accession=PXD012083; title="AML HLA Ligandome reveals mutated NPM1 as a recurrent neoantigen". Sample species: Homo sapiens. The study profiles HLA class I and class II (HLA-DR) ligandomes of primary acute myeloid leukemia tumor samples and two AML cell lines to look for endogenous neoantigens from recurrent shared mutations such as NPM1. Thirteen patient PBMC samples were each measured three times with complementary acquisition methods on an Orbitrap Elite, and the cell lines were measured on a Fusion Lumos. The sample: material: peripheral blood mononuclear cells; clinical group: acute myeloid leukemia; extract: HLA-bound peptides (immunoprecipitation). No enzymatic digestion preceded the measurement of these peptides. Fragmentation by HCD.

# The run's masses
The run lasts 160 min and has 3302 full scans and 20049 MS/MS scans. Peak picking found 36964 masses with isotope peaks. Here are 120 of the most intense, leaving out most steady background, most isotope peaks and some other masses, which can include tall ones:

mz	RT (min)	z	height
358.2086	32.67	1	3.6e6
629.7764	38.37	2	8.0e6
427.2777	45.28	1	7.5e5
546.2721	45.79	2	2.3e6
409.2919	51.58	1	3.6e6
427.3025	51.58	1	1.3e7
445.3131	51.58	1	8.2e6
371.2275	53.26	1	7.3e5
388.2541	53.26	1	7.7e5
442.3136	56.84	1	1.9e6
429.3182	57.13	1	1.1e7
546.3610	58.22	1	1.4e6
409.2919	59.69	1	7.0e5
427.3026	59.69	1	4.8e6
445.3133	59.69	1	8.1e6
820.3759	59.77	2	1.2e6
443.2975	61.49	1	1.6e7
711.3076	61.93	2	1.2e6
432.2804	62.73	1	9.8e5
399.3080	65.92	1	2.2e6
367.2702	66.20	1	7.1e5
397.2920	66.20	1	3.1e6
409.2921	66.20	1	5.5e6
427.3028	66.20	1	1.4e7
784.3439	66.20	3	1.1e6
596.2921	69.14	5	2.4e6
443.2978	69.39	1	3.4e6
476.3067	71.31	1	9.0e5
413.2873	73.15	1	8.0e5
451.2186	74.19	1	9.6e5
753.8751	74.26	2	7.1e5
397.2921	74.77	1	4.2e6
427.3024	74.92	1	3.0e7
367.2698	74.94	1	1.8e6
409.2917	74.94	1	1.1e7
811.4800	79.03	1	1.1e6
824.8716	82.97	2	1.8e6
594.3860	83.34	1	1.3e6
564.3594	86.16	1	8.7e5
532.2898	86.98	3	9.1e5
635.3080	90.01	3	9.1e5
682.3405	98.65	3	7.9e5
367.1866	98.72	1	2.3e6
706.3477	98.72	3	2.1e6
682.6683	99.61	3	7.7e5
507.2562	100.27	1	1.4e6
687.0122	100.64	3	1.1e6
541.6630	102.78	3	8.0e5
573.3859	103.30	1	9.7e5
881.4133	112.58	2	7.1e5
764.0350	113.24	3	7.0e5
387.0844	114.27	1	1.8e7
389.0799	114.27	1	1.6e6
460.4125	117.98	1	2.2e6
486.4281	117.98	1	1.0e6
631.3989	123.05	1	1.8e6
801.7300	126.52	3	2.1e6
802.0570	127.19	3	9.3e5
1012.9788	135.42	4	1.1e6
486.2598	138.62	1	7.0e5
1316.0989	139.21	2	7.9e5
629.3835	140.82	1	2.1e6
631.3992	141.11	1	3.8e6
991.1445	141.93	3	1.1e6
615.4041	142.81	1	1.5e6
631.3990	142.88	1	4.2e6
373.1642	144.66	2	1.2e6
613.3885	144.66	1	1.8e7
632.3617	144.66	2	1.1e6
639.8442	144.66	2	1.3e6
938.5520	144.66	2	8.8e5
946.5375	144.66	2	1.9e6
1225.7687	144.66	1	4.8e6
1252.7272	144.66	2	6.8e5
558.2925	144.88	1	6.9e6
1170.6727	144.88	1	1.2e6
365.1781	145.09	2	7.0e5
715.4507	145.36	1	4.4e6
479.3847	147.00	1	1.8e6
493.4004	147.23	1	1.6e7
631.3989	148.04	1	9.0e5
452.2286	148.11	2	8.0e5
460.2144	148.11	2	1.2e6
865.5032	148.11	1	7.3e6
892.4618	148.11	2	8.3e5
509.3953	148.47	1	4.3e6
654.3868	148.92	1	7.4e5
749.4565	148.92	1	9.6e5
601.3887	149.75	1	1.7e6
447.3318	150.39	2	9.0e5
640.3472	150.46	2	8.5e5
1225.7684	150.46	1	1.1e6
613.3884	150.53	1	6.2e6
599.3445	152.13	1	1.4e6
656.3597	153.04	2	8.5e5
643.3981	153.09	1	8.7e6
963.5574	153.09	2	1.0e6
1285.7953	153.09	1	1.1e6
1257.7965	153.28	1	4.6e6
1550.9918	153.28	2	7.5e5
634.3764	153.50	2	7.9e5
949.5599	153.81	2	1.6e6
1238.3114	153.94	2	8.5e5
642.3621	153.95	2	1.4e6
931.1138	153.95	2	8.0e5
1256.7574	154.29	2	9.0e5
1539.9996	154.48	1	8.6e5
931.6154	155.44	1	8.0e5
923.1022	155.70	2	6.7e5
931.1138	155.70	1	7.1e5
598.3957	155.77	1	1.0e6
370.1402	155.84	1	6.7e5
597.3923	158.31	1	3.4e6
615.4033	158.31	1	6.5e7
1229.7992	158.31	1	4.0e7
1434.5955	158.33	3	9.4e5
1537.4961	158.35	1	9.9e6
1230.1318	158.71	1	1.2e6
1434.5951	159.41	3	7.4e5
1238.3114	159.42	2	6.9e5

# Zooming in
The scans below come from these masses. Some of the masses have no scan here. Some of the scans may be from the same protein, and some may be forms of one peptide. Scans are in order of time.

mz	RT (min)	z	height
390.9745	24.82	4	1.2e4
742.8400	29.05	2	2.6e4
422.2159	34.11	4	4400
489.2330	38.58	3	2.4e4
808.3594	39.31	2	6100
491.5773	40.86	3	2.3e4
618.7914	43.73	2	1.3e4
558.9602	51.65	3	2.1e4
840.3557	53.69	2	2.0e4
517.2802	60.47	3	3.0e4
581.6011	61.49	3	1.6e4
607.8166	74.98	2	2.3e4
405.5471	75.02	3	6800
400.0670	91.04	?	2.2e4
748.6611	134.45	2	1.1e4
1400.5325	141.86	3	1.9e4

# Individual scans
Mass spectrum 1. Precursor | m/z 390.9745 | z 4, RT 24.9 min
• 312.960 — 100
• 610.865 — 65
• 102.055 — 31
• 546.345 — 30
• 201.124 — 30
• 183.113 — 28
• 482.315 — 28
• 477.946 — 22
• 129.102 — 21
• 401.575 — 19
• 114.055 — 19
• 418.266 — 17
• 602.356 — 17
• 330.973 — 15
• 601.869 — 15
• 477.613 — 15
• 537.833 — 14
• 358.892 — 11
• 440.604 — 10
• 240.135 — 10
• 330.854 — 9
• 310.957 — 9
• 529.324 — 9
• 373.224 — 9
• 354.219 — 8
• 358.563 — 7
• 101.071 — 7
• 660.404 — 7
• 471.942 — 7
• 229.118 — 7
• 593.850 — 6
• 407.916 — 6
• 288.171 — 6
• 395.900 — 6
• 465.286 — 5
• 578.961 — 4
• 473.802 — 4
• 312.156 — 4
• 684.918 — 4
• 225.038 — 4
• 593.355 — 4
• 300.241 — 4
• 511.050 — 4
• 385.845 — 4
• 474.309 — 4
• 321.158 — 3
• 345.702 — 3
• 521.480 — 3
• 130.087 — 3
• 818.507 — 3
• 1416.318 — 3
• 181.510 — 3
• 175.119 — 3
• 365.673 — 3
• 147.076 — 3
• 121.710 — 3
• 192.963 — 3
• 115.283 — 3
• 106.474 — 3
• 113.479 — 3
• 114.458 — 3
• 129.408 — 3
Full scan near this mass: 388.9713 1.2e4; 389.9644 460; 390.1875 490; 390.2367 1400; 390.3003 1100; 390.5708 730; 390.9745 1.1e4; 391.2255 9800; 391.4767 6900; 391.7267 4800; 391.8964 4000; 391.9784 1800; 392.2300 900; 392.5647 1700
Assignments: none
Plausible peptides: none found

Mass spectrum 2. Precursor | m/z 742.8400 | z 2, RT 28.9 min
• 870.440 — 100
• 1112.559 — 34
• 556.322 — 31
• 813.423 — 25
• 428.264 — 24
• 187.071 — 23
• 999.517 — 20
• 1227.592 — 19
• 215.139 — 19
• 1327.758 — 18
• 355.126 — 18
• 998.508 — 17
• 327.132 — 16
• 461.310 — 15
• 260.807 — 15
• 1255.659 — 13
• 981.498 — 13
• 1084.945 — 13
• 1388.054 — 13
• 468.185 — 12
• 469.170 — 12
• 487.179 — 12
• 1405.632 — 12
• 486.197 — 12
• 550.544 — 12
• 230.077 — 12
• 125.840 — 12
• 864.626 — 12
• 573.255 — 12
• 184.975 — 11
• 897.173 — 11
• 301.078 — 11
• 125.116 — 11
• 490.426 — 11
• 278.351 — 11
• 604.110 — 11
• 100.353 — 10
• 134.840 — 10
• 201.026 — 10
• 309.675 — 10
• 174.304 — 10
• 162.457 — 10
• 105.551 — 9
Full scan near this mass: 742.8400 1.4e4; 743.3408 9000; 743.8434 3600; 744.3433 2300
Assignments: 187.071 = b(2), 215.139 = y(2), 230.077 = DN internal, 355.126 = b(4)-H2O, 428.264 = y(4), 469.170 = b(5)-H2O, 487.179 = b(5), 556.322 = y(5), 813.423 = y(8), 870.440 = y(9), 998.508 = y(10), 999.517 = y(10) isotope, 1112.559 = y(11), 1227.592 = y(12)
Plausible peptides:
- EGADNQGAGEQGRPV - secure
Source protein: Y-box-binding protein 1 (YBX1, P67809)

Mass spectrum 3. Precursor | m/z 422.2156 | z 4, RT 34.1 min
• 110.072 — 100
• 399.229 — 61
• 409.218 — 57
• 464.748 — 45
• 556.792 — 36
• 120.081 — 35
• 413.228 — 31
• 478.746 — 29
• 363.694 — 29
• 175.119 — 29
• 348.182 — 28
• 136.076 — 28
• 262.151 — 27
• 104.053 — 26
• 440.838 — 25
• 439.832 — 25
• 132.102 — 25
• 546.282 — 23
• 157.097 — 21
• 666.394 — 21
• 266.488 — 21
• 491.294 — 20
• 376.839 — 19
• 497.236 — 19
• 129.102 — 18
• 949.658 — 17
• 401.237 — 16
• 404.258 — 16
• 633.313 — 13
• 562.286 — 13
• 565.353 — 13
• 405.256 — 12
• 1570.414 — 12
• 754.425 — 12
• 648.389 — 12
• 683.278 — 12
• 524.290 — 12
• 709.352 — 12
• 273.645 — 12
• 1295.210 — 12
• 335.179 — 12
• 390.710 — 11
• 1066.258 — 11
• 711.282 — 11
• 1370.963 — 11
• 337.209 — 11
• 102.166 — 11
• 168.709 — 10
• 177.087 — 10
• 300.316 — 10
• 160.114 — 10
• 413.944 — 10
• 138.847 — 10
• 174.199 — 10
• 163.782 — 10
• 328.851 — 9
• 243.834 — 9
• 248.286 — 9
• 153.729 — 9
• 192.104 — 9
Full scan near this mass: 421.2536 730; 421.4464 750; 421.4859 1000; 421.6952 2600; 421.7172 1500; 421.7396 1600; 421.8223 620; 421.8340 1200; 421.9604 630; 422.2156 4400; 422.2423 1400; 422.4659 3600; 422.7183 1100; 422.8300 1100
Assignments: 104.053 = imm(M), 110.072 = imm(H), 120.081 = imm(F), 175.119 = y(1), 262.151 = y(2), 273.645 = y(4) 2+, 335.179 = b(6) 2+, 363.694 = b(7) 2+, 409.218 = y(3), 413.228 = b(8) 2+, 478.746 = b(9) 2+, 546.282 = y(4), 562.286 = b(11)-NH3 2+, 633.313 = y(5), 709.352 = b(7)-NH3
Plausible peptides:
- GGRQRNGVMPSHFSR - secure
Source protein: Small ribosomal subunit protein eS19 (RPS19, P39019)

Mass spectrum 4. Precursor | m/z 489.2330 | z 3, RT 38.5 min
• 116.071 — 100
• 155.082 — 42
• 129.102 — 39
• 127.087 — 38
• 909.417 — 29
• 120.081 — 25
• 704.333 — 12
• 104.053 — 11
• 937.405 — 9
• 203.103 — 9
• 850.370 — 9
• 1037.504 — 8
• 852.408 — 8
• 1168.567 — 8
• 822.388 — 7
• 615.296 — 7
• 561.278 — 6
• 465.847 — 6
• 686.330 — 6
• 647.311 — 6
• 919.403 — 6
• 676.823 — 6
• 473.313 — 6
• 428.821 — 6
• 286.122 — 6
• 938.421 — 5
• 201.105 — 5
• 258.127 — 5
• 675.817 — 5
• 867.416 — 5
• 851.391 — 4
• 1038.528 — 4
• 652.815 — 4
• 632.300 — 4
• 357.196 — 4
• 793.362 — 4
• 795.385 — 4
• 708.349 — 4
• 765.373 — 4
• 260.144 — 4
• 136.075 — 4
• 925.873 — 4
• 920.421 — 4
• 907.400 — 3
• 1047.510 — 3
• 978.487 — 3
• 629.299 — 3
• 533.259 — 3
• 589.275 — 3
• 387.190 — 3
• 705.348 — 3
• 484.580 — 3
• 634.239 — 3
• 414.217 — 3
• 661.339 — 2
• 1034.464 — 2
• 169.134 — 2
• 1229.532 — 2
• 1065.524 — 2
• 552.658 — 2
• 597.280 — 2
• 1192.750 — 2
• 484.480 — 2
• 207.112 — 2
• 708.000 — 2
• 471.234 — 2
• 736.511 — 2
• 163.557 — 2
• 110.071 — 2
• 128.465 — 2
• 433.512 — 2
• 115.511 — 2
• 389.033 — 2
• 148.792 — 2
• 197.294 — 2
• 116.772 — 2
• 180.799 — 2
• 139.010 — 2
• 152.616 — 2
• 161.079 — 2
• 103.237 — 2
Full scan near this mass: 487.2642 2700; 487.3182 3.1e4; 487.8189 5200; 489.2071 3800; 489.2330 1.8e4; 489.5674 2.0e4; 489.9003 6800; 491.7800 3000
Assignments: 104.053 = imm(M), 116.071 = y(1), 120.081 = imm(F), 127.087 = a(2), 155.082 = b(2), 203.103 = y(2), 258.127 = a(3), 260.144 = MK internal, 286.122 = b(3), 357.196 = PMK internal, 414.217 = b(4), 471.234 = b(5), 597.280 = b(7)-H2O, 615.296 = b(7), 629.299 = y(7)-H2O, 632.300 = b(14) 2+, 647.311 = y(7), 675.817 = b(15) 2+, 704.333 = y(8), 920.421 = y(10)-H2O, 1034.464 = y(12)-H2O
Plausible peptides:
- GPMKGGSFGGRSSGSP - secure
Source protein: Heterogeneous nuclear ribonucleoprotein A3 (HNRNPA3, P51991)

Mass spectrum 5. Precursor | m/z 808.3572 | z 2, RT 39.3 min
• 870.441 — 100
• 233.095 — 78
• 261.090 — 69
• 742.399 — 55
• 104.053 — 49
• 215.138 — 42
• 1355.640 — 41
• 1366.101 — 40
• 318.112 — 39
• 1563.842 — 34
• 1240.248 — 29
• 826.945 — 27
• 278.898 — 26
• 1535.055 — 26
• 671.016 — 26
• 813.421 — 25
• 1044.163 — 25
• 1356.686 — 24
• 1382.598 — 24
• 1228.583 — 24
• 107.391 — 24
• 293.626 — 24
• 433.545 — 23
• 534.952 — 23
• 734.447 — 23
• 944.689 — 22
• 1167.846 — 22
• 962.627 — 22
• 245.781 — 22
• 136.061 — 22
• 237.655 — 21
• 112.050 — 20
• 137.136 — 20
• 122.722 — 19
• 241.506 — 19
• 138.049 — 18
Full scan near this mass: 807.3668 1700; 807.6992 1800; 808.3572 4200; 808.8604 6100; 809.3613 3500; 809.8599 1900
Relative to scan 2, the neutral mass is about 131.03 Da heavier. Recurring here: scan 2's y(2), y(8) and y(9). Moved by the same mass: that scan's b(2) to 318.112 (b(3) here).
Assignments: 104.053 = imm(M), 215.138 = y(2), 233.095 = a(2), 261.090 = b(2), 318.112 = b(3), 813.421 = y(8), 870.441 = y(9), 1355.640 = y(14)
Plausible peptides:
- MEGADNQGAGEQGRPV - probable
Source protein: Y-box-binding protein 1 (YBX1, P67809)

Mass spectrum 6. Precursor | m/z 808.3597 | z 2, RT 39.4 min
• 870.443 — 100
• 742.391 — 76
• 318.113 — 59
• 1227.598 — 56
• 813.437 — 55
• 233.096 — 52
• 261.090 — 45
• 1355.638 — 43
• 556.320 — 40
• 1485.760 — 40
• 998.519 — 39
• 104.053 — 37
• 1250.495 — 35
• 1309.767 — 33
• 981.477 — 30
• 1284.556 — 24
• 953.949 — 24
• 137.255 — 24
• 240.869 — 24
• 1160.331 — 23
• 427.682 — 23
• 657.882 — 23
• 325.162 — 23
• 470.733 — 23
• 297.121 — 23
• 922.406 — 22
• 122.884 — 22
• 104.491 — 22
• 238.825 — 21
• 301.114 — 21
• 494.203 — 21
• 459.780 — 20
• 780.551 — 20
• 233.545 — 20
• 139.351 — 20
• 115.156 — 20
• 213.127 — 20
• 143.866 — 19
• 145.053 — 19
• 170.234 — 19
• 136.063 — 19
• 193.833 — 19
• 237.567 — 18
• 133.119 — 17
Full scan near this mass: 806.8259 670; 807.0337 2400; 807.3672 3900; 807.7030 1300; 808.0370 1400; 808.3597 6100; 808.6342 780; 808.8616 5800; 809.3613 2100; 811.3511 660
The same precursor as scan 5 and at about the same time. The peaks in common include scan 5's b(2), b(3), y(8), y(9) and y(14).
Assignments: 104.053 = imm(M), 233.096 = a(2), 261.090 = b(2), 301.114 = ADN internal, 318.113 = b(3), 556.320 = y(5), 742.391 = y(7), 813.437 = y(8), 870.443 = y(9), 981.477 = y(10)-NH3, 998.519 = y(10), 1227.598 = y(12), 1355.638 = y(14)
Plausible peptides:
- MEGADNQGAGEQGRPV - probable
Source protein: Y-box-binding protein 1 (YBX1, P67809)

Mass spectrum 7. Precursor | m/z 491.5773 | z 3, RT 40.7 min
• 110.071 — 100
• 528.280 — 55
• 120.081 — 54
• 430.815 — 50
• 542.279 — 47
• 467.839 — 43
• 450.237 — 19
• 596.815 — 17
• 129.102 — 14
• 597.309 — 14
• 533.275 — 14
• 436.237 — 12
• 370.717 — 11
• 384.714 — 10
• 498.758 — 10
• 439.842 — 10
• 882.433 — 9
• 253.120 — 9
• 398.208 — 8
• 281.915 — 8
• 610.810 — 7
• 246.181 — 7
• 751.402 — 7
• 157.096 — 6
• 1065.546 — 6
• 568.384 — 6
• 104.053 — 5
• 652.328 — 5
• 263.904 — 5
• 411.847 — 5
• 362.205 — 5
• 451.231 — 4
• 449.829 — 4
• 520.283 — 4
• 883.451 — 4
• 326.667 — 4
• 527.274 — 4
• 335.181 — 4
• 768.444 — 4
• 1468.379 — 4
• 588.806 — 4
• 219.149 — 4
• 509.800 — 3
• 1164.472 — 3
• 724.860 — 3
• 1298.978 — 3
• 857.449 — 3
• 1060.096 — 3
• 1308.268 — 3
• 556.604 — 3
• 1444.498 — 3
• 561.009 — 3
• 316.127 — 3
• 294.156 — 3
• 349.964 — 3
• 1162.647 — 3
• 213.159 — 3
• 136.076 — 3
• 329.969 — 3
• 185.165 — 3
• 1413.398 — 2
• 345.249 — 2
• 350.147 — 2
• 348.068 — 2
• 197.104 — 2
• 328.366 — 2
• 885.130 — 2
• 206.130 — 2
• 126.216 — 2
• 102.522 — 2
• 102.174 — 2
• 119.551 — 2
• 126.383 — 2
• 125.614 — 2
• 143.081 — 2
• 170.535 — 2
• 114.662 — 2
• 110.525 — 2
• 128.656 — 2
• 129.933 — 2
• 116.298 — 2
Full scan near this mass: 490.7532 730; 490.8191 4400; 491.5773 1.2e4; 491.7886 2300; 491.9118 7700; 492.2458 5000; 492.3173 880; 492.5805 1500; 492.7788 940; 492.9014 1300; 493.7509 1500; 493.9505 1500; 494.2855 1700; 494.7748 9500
Assignments: 104.053 = imm(M), 110.071 = imm(H), 120.081 = imm(F), 129.102 = GV-CO internal, 157.096 = GV internal, 197.104 = b(2)-NH3, 253.120 = y(2), 326.667 = b(6)-NH3 2+, 335.181 = b(6) 2+, 384.714 = b(7) 2+, 450.237 = b(8) 2+, 498.758 = b(9) 2+, 533.275 = b(10)-H2O 2+, 542.279 = b(10) 2+, 610.810 = b(11) 2+, 652.328 = b(6)-NH3, 751.402 = b(7)-NH3, 882.433 = b(8)-NH3, 1065.546 = b(10)-H2O
Plausible peptides:
- GRQRNGVMPSHFS - secure
Source protein: Small ribosomal subunit protein eS19 (RPS19, P39019)

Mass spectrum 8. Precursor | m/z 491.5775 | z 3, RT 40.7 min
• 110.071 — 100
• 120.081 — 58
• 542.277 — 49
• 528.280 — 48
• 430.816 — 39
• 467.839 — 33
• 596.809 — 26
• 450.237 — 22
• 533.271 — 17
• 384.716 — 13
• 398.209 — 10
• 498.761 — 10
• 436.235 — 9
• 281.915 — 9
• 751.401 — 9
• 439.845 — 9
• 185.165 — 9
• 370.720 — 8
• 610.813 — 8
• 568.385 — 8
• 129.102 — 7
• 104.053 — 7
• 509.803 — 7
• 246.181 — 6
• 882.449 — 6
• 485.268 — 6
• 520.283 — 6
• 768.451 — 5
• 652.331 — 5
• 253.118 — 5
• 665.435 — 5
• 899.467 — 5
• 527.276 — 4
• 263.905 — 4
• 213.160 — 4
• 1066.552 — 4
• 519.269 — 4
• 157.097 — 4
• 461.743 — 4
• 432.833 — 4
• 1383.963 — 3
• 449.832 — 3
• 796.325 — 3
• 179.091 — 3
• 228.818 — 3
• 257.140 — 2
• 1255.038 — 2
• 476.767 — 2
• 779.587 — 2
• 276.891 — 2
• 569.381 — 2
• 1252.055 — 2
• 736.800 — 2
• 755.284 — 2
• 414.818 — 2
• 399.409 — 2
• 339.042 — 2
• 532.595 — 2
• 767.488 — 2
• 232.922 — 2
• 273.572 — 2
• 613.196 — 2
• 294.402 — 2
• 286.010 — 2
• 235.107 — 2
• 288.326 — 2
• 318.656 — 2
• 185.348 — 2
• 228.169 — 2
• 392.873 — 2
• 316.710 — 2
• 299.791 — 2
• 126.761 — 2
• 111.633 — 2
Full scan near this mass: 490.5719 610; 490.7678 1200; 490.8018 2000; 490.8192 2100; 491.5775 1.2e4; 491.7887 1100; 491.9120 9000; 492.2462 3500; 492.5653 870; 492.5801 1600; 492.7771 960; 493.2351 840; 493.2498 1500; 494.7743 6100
Same precursor as scan 7 and at about the same time. The peaks in common include that scan's b(7) 2+, b(8) 2+, b(9) 2+, b(10) 2+, b(11) 2+ and y(2).
Assignments: 104.053 = imm(M), 110.071 = imm(H), 120.081 = imm(F), 129.102 = GV-CO internal, 157.097 = GV internal, 235.107 = y(2)-H2O, 253.118 = y(2), 384.716 = b(7) 2+, 450.237 = b(8) 2+, 498.761 = b(9) 2+, 533.271 = b(10)-H2O 2+, 542.277 = b(10) 2+, 610.813 = b(11) 2+, 652.331 = b(6)-NH3, 751.401 = b(7)-NH3, 882.449 = b(8)-NH3, 899.467 = b(8)
Plausible peptides:
- GRQRNGVMPSHFS - probable
Source protein: Small ribosomal subunit protein eS19 (RPS19, P39019)

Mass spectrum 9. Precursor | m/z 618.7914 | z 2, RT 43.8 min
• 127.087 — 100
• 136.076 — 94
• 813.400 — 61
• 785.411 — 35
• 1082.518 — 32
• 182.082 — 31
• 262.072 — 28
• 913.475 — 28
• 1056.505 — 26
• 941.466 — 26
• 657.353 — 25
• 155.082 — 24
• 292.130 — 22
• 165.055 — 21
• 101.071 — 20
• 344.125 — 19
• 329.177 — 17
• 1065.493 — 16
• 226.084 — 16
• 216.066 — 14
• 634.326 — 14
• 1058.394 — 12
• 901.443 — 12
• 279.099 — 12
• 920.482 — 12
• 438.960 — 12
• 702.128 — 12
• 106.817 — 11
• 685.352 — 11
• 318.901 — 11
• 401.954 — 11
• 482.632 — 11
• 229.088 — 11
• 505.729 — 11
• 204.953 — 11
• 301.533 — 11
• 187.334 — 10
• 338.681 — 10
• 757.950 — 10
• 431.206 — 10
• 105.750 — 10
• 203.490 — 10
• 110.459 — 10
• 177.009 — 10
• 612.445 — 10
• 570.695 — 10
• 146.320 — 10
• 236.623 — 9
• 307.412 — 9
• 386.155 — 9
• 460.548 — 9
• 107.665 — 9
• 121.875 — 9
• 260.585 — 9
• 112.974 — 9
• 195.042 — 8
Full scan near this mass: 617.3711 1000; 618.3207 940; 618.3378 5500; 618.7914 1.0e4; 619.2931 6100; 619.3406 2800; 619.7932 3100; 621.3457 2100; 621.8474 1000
Assignments: 101.071 = imm(Q), 127.087 = a(2), 136.076 = imm(Y), 155.082 = b(2), 182.082 = y(1), 279.099 = y(2)-NH3, 657.353 = a(6), 685.352 = b(6), 785.411 = a(7), 813.400 = b(7), 913.475 = a(8), 941.466 = b(8), 1065.493 = y(8)-NH3, 1082.518 = y(8)
Plausible peptides:
- GPPRNYQQNY - secure
Source protein: Y-box-binding protein 1 (YBX1, P67809)

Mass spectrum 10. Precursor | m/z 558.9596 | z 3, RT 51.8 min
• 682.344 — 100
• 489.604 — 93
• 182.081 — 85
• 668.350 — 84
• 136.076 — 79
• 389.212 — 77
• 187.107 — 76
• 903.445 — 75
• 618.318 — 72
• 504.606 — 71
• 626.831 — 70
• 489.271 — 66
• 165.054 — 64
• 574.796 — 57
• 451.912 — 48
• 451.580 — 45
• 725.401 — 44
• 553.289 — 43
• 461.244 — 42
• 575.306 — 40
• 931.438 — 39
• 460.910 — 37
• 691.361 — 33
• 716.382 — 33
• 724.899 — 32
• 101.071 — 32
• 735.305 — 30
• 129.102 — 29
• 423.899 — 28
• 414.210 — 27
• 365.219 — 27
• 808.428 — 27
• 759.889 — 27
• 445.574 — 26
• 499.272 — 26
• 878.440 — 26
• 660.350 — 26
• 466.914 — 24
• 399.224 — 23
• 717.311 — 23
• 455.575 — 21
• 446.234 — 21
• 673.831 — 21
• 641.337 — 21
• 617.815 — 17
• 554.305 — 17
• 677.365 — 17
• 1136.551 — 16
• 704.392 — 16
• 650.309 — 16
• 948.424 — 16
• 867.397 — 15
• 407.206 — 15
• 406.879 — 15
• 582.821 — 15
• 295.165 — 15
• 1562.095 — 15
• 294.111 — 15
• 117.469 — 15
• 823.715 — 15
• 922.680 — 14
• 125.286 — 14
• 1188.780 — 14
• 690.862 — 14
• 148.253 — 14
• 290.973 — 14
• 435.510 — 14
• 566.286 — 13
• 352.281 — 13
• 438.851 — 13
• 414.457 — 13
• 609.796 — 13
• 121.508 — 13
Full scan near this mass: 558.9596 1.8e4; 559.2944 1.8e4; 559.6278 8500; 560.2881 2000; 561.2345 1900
Assignments: 101.071 = imm(Q), 136.076 = imm(Y), 182.081 = y(1), 295.165 = y(2), 399.224 = b(6) 2+, 414.210 = b(3), 553.289 = parent-NH3 3+, 566.286 = y(9)-NH3 2+, 574.796 = y(9) 2+, 618.318 = b(10)-NH3 2+, 626.831 = b(10) 2+, 641.337 = b(5), 682.344 = b(11)-NH3 2+, 690.862 = b(11) 2+, 759.889 = y(12) 2+, 878.440 = y(7)
Plausible peptides:
- REQLNRPRDSQLY - secure
Source protein: Small ribosomal subunit protein mS34 (MRPS34, P82930)

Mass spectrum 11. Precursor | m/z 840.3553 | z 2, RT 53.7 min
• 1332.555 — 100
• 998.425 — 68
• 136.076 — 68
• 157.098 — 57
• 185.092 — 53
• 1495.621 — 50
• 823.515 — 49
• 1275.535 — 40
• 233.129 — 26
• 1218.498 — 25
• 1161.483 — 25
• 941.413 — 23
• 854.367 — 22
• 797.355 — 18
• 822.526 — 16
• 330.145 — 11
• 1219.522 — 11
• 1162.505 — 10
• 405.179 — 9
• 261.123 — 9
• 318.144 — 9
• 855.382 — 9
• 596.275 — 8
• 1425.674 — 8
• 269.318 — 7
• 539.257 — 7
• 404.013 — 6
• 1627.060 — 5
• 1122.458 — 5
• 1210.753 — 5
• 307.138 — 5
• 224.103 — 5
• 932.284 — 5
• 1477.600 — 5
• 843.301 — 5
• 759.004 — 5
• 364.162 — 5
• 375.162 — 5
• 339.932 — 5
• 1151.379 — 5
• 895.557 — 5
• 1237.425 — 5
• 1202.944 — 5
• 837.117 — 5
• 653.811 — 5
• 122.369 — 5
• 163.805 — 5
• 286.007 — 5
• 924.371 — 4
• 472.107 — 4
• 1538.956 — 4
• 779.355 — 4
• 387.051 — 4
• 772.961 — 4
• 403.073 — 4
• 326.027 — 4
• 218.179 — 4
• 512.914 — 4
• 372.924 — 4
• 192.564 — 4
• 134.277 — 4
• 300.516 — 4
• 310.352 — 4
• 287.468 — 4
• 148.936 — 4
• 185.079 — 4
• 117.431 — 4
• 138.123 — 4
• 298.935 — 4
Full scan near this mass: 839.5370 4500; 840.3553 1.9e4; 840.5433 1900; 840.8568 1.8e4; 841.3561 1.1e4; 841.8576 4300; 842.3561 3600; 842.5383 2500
Assignments: 136.076 = imm(Y), 157.098 = a(2), 185.092 = b(2), 233.129 = PY-CO internal, 261.123 = PY internal, 318.144 = PYG internal, 330.145 = b(3)-H2O, 405.179 = b(4), 539.257 = y(5), 596.275 = y(6), 779.355 = y(9)-H2O, 797.355 = y(9), 854.367 = y(10), 924.371 = y(11)-NH3, 941.413 = y(11), 998.425 = y(12), 1161.483 = y(13), 1218.498 = y(14), 1275.535 = y(15), 1332.555 = y(16), 1477.600 = y(17)-H2O, 1495.621 = y(17)
Plausible peptides:
- SPYGGGYGSGGGSGGYGSR - secure
Source protein: Heterogeneous nuclear ribonucleoprotein A3 (HNRNPA3, P51991)

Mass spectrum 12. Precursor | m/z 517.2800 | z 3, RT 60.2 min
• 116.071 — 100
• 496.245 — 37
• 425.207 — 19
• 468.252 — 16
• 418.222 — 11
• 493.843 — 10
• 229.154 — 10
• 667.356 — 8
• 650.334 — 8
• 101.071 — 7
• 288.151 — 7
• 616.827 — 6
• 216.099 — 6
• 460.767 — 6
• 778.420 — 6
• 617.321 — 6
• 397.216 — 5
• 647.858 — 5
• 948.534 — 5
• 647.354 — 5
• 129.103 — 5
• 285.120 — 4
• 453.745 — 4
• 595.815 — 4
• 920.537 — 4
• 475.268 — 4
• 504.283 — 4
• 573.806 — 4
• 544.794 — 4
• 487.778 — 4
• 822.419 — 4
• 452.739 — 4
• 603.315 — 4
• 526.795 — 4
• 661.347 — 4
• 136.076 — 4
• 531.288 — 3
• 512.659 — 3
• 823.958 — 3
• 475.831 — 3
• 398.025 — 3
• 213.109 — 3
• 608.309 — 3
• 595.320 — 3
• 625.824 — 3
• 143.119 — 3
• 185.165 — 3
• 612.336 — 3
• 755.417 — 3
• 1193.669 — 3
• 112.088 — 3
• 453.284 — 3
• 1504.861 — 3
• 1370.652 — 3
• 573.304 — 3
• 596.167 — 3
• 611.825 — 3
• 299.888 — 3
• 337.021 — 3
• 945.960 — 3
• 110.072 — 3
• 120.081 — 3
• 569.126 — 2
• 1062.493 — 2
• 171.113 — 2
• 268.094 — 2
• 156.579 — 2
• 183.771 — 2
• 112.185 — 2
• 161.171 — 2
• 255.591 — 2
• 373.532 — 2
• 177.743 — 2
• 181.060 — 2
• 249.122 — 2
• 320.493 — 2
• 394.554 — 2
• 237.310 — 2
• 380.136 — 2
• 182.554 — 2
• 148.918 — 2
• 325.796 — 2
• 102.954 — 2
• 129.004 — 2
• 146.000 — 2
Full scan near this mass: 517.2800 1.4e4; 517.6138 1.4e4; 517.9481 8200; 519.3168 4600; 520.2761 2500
Assignments: 101.071 = imm(Q), 110.072 = imm(H), 112.088 = imm(R-NH3), 116.071 = y(1), 143.119 = GL-CO internal, 171.113 = GL internal, 213.109 = b(3) 2+, 216.099 = SQ internal, 229.154 = y(2), 288.151 = b(2), 397.216 = a(3), 418.222 = b(8) 2+, 425.207 = b(3), 453.284 = PGKGL internal, 468.252 = a(4), 496.245 = b(4), 573.304 = b(11)-H2O 2+, 616.827 = b(12)-H2O 2+, 617.321 = b(12)-NH3 2+, 625.824 = b(12) 2+, 661.347 = b(13) 2+, 778.420 = b(7), 948.534 = b(9)
Plausible peptides:
- RMHAPGKGLSQSALP - secure
Source protein: Small ribosomal subunit protein uS15 (RPS13, P62277)

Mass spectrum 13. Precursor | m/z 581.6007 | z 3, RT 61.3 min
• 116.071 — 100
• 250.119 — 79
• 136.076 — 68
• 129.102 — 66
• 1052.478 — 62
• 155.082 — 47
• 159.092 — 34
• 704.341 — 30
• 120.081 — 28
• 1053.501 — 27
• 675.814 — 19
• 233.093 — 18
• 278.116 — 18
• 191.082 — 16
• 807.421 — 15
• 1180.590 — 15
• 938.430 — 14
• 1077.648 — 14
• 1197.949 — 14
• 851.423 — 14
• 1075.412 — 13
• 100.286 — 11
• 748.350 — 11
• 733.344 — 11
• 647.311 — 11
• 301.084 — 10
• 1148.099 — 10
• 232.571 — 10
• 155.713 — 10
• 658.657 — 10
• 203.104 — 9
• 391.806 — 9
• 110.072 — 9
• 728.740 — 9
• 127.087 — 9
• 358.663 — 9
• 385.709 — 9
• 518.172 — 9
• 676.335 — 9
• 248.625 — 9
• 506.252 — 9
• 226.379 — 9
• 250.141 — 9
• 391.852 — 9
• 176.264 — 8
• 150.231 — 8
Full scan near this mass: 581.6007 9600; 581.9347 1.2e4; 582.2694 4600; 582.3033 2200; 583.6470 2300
Compared with scan 4, this peptide measures about 277.10 Da heavier. The peaks in common include that scan's y(1), y(2), y(7) and y(8). Moved by the same mass: scan 4's b(5) to 748.350 (b(7) here).
Assignments: 116.071 = y(1), 120.081 = imm(F), 127.087 = GP-CO internal, 136.076 = imm(Y), 155.082 = GP internal, 203.104 = y(2), 250.119 = a(2), 278.116 = b(2), 647.311 = y(7), 704.341 = y(8), 733.344 = y(16) 2+, 748.350 = b(7), 938.430 = y(10), 1052.478 = y(12), 1180.590 = y(13)
Plausible peptides:
- NYGPMKGGSFGGRSSGSP - secure
Source protein: Heterogeneous nuclear ribonucleoprotein A3 (HNRNPA3, P51991)

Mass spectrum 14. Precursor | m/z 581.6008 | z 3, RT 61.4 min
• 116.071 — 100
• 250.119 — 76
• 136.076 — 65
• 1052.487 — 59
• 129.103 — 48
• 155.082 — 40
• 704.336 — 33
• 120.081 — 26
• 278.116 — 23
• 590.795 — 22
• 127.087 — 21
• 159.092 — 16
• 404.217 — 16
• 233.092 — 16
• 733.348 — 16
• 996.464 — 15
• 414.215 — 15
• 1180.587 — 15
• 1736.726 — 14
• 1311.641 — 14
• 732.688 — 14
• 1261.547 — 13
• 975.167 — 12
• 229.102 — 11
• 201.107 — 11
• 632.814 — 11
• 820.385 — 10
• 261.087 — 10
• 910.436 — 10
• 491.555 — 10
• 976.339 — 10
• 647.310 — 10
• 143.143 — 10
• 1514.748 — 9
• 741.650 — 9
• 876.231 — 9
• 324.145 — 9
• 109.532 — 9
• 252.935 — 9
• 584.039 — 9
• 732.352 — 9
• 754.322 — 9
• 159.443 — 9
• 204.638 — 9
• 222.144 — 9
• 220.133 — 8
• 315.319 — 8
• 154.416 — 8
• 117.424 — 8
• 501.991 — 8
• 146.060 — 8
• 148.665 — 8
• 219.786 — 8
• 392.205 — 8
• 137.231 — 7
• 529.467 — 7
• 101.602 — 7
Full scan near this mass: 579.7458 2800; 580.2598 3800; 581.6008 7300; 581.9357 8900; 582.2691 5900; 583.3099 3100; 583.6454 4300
The same precursor as scan 13 and at about the same time. The peaks in common include that scan's b(2), y(1), y(7), y(8), y(12), y(13) and y(16) 2+.
Assignments: 116.071 = y(1), 120.081 = imm(F), 127.087 = GP-CO internal, 136.076 = imm(Y), 155.082 = GP internal, 201.107 = PM-CO internal, 229.102 = PM internal, 250.119 = a(2), 261.087 = b(2)-NH3, 278.116 = b(2), 590.795 = y(13) 2+, 647.310 = y(7), 704.336 = y(8), 733.348 = y(16) 2+, 1052.487 = y(12), 1180.587 = y(13), 1311.641 = y(14)
Plausible peptides:
- NYGPMKGGSFGGRSSGSP - probable
Source protein: Heterogeneous nuclear ribonucleoprotein A3 (HNRNPA3, P51991)

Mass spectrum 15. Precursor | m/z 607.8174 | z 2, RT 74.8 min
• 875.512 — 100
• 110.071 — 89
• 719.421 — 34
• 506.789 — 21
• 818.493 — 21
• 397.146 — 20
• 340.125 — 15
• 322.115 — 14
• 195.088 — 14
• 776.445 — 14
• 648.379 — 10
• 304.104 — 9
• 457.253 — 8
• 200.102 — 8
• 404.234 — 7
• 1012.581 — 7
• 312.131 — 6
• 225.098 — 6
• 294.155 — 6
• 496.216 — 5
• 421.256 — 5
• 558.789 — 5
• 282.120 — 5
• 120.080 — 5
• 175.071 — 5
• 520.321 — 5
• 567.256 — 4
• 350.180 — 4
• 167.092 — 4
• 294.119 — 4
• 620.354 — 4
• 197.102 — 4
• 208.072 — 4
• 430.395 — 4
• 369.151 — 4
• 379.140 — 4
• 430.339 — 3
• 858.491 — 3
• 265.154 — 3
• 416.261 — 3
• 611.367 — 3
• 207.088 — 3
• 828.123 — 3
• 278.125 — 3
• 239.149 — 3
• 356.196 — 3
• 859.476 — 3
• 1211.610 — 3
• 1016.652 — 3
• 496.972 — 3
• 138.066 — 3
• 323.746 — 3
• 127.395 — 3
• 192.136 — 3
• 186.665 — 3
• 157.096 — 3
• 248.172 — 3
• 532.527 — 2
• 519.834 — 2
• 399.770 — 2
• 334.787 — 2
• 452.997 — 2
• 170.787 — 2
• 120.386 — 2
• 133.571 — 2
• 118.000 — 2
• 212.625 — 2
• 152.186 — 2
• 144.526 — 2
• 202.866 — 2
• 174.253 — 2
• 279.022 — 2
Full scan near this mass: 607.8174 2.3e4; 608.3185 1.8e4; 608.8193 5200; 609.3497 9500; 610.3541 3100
Assignments: 110.071 = imm(H), 120.080 = imm(F), 157.096 = GV internal, 167.092 = HG-CO internal, 175.071 = a(2), 195.088 = HG internal, 197.102 = SH-CO internal, 200.102 = AQ internal, 207.088 = SH-H2O internal, 225.098 = SH internal, 265.154 = y(2), 282.120 = SHG internal, 294.155 = HGV internal, 312.131 = a(3), 322.115 = b(3)-H2O, 340.125 = b(3), 356.196 = GVAQ internal, 369.151 = a(4), 379.140 = b(4)-H2O, 397.146 = b(4), 404.234 = y(3)-NH3, 421.256 = y(3), 496.216 = b(5), 506.789 = y(9) 2+, 520.321 = y(4), 567.256 = b(6), 648.379 = y(5), 719.421 = y(6), 818.493 = y(7), 858.491 = y(8)-NH3, 875.512 = y(8), 1012.581 = y(9)
Plausible peptides:
- DSHGVAQVRFV - secure
Source protein: Small ribosomal subunit protein uS15 (RPS13, P62277)

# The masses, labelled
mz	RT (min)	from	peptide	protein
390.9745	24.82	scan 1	unlabelled	-
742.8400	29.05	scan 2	EGADNQGAGEQGRPV	YBX1
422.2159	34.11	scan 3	GGRQRNGVMPSHFSR	RPS19
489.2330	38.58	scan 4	GPMKGGSFGGRSSGSP	HNRNPA3
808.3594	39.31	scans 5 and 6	MEGADNQGAGEQGRPV	YBX1
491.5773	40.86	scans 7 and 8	GRQRNGVMPSHFS	RPS19
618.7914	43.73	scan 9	GPPRNYQQNY	YBX1
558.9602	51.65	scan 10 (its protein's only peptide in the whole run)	REQLNRPRDSQLY	MRPS34 (rests on one peptide)
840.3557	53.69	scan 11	SPYGGGYGSGGGSGGYGSR	HNRNPA3
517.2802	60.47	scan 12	RMHAPGKGLSQSALP	RPS13
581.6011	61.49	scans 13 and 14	NYGPMKGGSFGGRSSGSP	HNRNPA3
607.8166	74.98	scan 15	DSHGVAQVRFV	RPS13
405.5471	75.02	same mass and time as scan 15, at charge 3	DSHGVAQVRFV	RPS13
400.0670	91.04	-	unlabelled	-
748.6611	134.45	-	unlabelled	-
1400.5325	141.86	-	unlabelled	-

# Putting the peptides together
- Scans 2, 5, 6 and 9: 3 peptides of Y-box-binding protein 1 (YBX1, P67809). These scans cover residues 153-162 and 218-233 of its 324 residues.
- Scans 3, 7 and 8: 2 peptides of Small ribosomal subunit protein eS19 (RPS19, P39019). These scans cover residues 80-94 of its 145 residues.
- Scans 4, 11, 13 and 14: 3 peptides of Heterogeneous nuclear ribonucleoprotein A3 (HNRNPA3, P51991). These scans cover residues 342-376 of its 378 residues.
- Scans 12 and 15: 2 peptides of Small ribosomal subunit protein uS15 (RPS13, P62277). These scans cover residues 3-17 and 56-66 of its 151 residues.